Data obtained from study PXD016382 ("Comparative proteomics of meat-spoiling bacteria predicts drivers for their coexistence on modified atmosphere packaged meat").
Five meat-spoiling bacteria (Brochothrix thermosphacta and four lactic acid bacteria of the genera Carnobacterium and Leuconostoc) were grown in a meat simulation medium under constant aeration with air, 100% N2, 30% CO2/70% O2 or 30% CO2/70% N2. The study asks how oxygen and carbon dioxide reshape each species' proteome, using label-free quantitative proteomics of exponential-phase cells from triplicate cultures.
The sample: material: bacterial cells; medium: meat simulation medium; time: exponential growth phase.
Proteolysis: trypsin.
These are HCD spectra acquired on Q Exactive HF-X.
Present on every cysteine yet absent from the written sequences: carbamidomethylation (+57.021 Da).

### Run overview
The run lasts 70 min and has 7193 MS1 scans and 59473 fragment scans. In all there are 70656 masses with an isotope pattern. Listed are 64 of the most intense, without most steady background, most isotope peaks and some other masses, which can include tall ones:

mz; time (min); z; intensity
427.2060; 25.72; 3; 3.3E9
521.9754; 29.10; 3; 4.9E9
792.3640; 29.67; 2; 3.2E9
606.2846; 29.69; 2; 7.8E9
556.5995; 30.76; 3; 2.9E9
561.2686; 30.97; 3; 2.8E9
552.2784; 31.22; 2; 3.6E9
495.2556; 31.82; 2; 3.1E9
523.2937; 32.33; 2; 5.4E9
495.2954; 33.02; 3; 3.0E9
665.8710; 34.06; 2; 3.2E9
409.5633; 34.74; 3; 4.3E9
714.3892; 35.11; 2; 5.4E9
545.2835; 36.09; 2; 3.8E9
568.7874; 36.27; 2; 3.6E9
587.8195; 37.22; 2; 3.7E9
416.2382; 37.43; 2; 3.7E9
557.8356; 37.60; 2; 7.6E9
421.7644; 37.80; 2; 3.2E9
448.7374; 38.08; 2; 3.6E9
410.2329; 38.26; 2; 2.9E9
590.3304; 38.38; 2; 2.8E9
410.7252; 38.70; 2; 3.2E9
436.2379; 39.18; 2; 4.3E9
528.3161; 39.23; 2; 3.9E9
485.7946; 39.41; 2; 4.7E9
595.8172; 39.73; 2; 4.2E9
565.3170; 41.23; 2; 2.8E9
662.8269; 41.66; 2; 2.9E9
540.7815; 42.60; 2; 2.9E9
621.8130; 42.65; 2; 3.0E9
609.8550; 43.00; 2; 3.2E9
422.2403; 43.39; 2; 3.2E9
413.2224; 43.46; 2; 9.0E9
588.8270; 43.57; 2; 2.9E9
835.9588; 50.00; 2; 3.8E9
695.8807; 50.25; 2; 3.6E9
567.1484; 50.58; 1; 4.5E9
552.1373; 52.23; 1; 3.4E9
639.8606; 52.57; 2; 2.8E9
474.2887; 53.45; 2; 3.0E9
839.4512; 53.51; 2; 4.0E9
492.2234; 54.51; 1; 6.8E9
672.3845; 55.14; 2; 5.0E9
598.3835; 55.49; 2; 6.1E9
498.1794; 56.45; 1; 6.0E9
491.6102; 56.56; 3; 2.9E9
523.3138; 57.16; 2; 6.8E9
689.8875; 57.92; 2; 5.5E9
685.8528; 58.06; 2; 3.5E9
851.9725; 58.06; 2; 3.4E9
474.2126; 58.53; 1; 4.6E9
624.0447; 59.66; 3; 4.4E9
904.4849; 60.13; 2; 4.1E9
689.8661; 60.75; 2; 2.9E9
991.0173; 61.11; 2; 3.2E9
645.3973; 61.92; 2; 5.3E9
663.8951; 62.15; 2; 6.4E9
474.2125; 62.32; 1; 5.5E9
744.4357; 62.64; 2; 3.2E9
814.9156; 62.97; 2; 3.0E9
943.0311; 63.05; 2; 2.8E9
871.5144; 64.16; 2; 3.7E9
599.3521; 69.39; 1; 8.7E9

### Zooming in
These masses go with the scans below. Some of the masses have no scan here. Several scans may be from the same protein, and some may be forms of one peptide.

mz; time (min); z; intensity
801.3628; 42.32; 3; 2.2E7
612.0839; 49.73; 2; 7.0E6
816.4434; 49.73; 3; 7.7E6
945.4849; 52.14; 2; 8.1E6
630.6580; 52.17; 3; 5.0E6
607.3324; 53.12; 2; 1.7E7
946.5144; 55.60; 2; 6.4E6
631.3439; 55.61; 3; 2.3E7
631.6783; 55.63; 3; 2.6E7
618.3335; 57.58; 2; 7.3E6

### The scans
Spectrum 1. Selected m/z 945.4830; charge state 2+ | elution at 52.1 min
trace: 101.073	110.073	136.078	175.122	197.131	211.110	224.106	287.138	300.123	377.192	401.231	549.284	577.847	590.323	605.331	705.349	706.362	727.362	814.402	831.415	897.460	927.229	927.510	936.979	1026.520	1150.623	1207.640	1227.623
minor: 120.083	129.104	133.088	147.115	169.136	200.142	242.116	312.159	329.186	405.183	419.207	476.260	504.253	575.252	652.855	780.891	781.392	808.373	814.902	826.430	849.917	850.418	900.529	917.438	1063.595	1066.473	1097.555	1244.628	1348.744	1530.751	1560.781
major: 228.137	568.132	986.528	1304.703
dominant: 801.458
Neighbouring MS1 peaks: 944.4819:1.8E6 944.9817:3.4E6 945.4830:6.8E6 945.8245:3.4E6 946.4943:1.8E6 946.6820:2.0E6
Ranked matches:
1. NLTPDSFQPALDSGLADK isolated at M+1 (90%)
Labelled peaks: immonium Q = 101.073, immonium F = 120.083, y1-H2O+ = 129.104, y1+ = 147.115, a2+ = 200.142, b2-NH3+ = 211.110, b2+ = 228.137, int PDS = 300.123, b3-NH3+ = 312.159, b3+ = 329.186, y11-NH3++ = 549.284, int PDSFQ = 575.252, y6+ = 590.323, y7+ = 705.349, y15++ = 780.891, y15++ isotope = 781.392, y16++ = 831.415, y10+ = 986.528, y11-NH3+ = 1097.555, y12-NH3+ = 1244.628, y15+ = 1560.781

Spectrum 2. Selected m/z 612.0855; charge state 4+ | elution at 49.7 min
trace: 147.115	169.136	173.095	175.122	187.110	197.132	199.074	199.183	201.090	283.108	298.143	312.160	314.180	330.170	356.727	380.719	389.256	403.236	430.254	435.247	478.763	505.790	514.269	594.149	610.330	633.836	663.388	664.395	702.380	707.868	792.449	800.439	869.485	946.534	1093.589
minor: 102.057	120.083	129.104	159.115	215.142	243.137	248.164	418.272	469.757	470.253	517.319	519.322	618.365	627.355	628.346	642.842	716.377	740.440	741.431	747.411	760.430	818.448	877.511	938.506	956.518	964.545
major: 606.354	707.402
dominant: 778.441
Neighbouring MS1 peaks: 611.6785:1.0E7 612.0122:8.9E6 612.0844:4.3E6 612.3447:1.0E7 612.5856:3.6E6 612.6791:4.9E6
Ranked matches:
1. ELSIKDGHLYQFPVAETQTLR (99%)
Source protein: Sucrose-6-phosphate hydrolase (CKN69_04530, A0A5F0MG11)
Labelled peaks: a1+ = 102.057, immonium F = 120.083, y1+ = 175.122, a2+ = 215.142, b2+ = 243.137, b3-H2O+ = 312.160, b3+ = 330.170, y3+ = 389.256, y4+ = 517.319, y5+ = 618.365, b11-H2O++ = 633.836, b11++ = 642.842, b12-NH3++ = 707.868, b12++ = 716.377, y6+ = 747.411, y7-H2O+ = 800.439, y7+ = 818.448, y19-NH3++ = 1093.589
Further peaks fit a co-eluting peptide: ANKAELIESVATSTGLTK [z=3] - y1+ = 147.115, y2+ = 248.164, y4+ = 418.272, b5+ = 514.269, y5+ = 519.322, y6+ = 606.354, b6+ = 627.355, y7+ = 707.402, b7+ = 740.440, y8+ = 778.441, b8+ = 869.485, y9+ = 877.511, b9+ = 956.518, y10+ = 964.545

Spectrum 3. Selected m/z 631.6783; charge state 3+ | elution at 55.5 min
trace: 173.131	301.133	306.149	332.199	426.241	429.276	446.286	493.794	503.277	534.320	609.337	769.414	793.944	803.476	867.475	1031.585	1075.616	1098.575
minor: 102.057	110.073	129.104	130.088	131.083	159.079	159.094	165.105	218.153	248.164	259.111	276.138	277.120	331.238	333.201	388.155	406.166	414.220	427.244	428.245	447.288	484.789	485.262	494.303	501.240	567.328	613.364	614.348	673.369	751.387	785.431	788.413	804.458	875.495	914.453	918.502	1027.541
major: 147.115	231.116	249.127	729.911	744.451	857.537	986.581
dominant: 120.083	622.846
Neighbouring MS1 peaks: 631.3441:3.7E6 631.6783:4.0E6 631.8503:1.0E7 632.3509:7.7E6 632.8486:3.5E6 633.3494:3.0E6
Ranked matches:
1. SAFQLGAWLDKEGQLTK isolated at M+1 (99%)
Source protein: Sucrose-6-phosphate hydrolase (CKN69_04530, A0A5F0MG11)
Labelled peaks: immonium E = 102.057, immonium F = 120.083, y1-H2O+ = 129.104, y1-NH3+ = 130.088, a2+ = 131.083, y1+ = 147.115, b2+ = 159.079, immonium W = 159.094, y2+ = 248.164, b3+ = 306.149, y10++ = 609.337, y12++ = 673.369, y13++ = 729.911, y14-NH3++ = 785.431, y14++ = 793.944, y7+ = 803.476, y15++ = 867.475, y8+ = 918.502, y9+ = 1031.585

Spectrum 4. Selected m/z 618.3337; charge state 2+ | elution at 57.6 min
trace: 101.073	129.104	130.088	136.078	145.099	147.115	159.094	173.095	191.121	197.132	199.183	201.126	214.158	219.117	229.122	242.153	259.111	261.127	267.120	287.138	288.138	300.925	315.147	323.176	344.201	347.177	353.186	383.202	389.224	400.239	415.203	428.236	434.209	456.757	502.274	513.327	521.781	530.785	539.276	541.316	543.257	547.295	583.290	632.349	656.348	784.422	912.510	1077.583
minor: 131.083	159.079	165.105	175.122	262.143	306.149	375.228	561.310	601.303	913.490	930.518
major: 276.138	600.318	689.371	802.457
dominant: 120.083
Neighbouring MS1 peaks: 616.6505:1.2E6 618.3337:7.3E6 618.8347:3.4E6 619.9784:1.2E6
Ranked matches:
1. SAFQLGAWLDK (99%)
Source protein: Sucrose-6-phosphate hydrolase (CKN69_04530, A0A5F0MG11)
Labelled peaks: immonium Q = 101.073, immonium F = 120.083, y1-H2O+ = 129.104, y1-NH3+ = 130.088, a2+ = 131.083, y1+ = 147.115, b2+ = 159.079, immonium W = 159.094, int AF-CO = 191.121, int LD-CO = 201.126, int QL-CO = 214.158, int AF = 219.117, int LD = 229.122, int QL = 242.153, y2+ = 262.143, int FQ = 276.138, b3-H2O+ = 288.138, b3+ = 306.149, int GAW = 315.147, int AFQ = 347.177, y3+ = 375.228, int FQL = 389.224, int WLD = 415.203, int LGAW = 428.236, b4+ = 434.209, y8-H2O++ = 456.757, y9-NH3++ = 530.785, b5+ = 547.295, y4+ = 561.310, y5+ = 632.349, y6+ = 689.371, y7+ = 802.457, y8-H2O+ = 912.510, y8-NH3+ = 913.490, y8+ = 930.518, y9+ = 1077.583

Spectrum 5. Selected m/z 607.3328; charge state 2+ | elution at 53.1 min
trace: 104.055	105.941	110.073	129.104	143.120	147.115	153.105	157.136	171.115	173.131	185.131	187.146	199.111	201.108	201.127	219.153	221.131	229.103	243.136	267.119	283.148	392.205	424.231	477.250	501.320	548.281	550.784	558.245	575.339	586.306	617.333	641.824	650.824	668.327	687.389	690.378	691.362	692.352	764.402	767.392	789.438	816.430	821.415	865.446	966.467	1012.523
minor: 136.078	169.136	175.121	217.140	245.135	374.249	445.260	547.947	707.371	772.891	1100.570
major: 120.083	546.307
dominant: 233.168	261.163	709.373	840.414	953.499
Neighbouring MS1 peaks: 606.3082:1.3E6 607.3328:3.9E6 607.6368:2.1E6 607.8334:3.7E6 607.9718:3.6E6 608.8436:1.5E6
Ranked matches:
1. LFLMYTGNVR (99%)
Source protein: Sucrose-6-phosphate hydrolase (CKN69_04530, A0A5F0MG11)
Labelled peaks: immonium M = 104.055, immonium F = 120.083, immonium Y = 136.078, y1+ = 175.121, int LM-CO = 217.140, a2+ = 233.168, int LM = 245.135, b2+ = 261.163, b3+ = 374.249, int FLM = 392.205, y4+ = 445.260, y8++ = 477.250, y5+ = 546.307, y9++ = 550.784, y6-H2O+ = 691.362, y6-NH3+ = 692.352, y6+ = 709.373, y7+ = 840.414, y8+ = 953.499, y9+ = 1100.570

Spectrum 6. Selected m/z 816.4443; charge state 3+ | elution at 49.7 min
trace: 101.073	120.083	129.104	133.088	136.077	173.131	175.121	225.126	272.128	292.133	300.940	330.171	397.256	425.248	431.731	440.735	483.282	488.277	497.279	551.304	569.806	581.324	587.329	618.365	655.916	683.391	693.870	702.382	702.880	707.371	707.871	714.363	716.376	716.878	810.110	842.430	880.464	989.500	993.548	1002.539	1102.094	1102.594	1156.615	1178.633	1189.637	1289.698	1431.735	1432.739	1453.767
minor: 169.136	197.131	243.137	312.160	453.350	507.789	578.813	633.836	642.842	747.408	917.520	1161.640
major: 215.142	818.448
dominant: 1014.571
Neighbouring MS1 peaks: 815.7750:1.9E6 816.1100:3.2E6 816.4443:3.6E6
Ranked matches:
1. ELSIKDGHLYQFPVAETQTLR isolated at M+2 (99%)
Source protein: Sucrose-6-phosphate hydrolase (CKN69_04530, A0A5F0MG11)
Labelled peaks: immonium Q = 101.073, immonium F = 120.083, immonium Y = 136.077, int PV-CO = 169.136, y1+ = 175.121, int PV = 197.131, a2+ = 215.142, b2-H2O+ = 225.126, b2+ = 243.137, int YQ = 292.133, b3-H2O+ = 312.160, b3+ = 330.171, b4-H2O+ = 425.248, b8-H2O++ = 431.731, b8++ = 440.735, b9-H2O++ = 488.277, b9++ = 497.279, y9++ = 507.789, b10-H2O++ = 569.806, b10++ = 578.813, y10++ = 581.324, y5+ = 618.365, b11-H2O++ = 633.836, b11++ = 642.842, b12-H2O++ = 707.371, b12-H2O++ isotope = 707.871, b12++ = 716.376, b12++ isotope = 716.878, y6+ = 747.408, y7+ = 818.448, b8+ = 880.464, y8+ = 917.520, b9+ = 993.548, y9+ = 1014.571, y19++ = 1102.094, y19++ isotope = 1102.594, b10+ = 1156.615, y10+ = 1161.640, y11+ = 1289.698, b12+ = 1431.735, b12+ isotope = 1432.739

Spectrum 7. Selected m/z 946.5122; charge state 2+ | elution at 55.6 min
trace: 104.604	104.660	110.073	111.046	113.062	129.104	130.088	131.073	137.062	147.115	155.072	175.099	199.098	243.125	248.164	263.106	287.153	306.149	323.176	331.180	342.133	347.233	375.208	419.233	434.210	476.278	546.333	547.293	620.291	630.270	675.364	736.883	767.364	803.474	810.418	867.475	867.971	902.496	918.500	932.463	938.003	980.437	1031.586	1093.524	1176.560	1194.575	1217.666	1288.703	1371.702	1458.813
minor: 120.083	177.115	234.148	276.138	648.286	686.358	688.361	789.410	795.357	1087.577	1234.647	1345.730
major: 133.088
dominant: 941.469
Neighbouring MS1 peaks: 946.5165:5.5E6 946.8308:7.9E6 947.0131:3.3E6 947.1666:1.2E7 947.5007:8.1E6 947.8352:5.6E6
Compared with scan 4, this peptide measures about 656.36 Da heavier. The peaks in common include that scan's b3+, b4+, b5+ and y1+. Shifted by that mass: that scan's y2+ to 918.500 (y8+ here), y3+ to 1031.586 (y9+ here), y4+ to 1217.666 (y10+ here), y5+ to 1288.703 (y11+ here), y6+ to 1345.730 (y12+ here).
Ranked matches:
1. SAFQLGAWLDKEGQLTK (99%)
Source protein: Sucrose-6-phosphate hydrolase (CKN69_04530, A0A5F0MG11)
Labelled peaks: immonium F = 120.083, y1-H2O+ = 129.104, y1-NH3+ = 130.088, y1+ = 147.115, y2+ = 248.164, b3+ = 306.149, b4+ = 434.210, y5+ = 546.333, b5+ = 547.293, y7+ = 803.474, y15++ = 867.475, y15++ isotope = 867.971, y8+ = 918.500, prec-NH3++ = 938.003, y9+ = 1031.586, y10+ = 1217.666, y11+ = 1288.703, y12+ = 1345.730, y13+ = 1458.813

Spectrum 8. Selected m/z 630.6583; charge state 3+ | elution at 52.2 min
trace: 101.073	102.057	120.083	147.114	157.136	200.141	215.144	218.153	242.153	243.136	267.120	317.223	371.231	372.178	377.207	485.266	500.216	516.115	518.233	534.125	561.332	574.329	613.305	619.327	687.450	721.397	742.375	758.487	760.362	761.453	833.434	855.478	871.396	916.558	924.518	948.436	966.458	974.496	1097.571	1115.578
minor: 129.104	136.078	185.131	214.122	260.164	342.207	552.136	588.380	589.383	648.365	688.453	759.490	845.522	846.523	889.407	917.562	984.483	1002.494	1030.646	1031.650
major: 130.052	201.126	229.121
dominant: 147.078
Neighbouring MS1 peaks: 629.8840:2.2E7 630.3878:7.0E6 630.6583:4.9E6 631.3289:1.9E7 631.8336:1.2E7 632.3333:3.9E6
Ranked matches:
1. KYNAWDSTYLSALTEK (90%)
Source protein: Sucrose-6-phosphate hydrolase (CKN69_04530, A0A5F0MG11)
Labelled peaks: immonium E = 102.057, y1-H2O+ = 129.104, immonium Y = 136.078, y1+ = 147.114, y3+ = 377.207, y5+ = 561.332, y6+ = 648.365, b6-H2O+ = 760.362, y7+ = 761.453, y8+ = 924.518, b8-H2O+ = 948.436, b8+ = 966.458
Further peaks fit a co-eluting peptide: VELASAVGTLVAK [z=2] - y2+ = 218.153, b2+ = 229.121, y3+ = 317.223, b3+ = 342.207, y6+ = 588.380, y7+ = 687.450, y8+ = 758.487, y9+ = 845.522, y10+ = 916.558

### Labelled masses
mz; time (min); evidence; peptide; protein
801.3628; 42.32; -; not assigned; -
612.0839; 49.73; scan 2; ELSIKDGHLYQFPVAETQTLR; Sucrose-6-phosphate hydrolase (A0A5F0MG11)
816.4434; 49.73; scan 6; ELSIKDGHLYQFPVAETQTLR isolated at M+2; Sucrose-6-phosphate hydrolase (A0A5F0MG11)
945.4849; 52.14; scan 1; NLTPDSFQPALDSGLADK isolated at M+1; -
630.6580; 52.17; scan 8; KYNAWDSTYLSALTEK; Sucrose-6-phosphate hydrolase (A0A5F0MG11)
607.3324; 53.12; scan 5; LFLMYTGNVR; Sucrose-6-phosphate hydrolase (A0A5F0MG11)
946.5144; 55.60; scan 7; SAFQLGAWLDKEGQLTK; Sucrose-6-phosphate hydrolase (A0A5F0MG11)
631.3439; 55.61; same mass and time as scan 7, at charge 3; SAFQLGAWLDKEGQLTK; Sucrose-6-phosphate hydrolase (A0A5F0MG11)
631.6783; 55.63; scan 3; SAFQLGAWLDKEGQLTK isolated at M+1; Sucrose-6-phosphate hydrolase (A0A5F0MG11)
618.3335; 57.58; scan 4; SAFQLGAWLDK; Sucrose-6-phosphate hydrolase (A0A5F0MG11)

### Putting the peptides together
- Scans 2, 3, 4, 5, 6, 7 and 8: 5 peptides of Sucrose-6-phosphate hydrolase (CKN69_04530, A0A5F0MG11). These scans cover residues 12-27, 118-127, 134-150 and 328-348 of its 494 residues.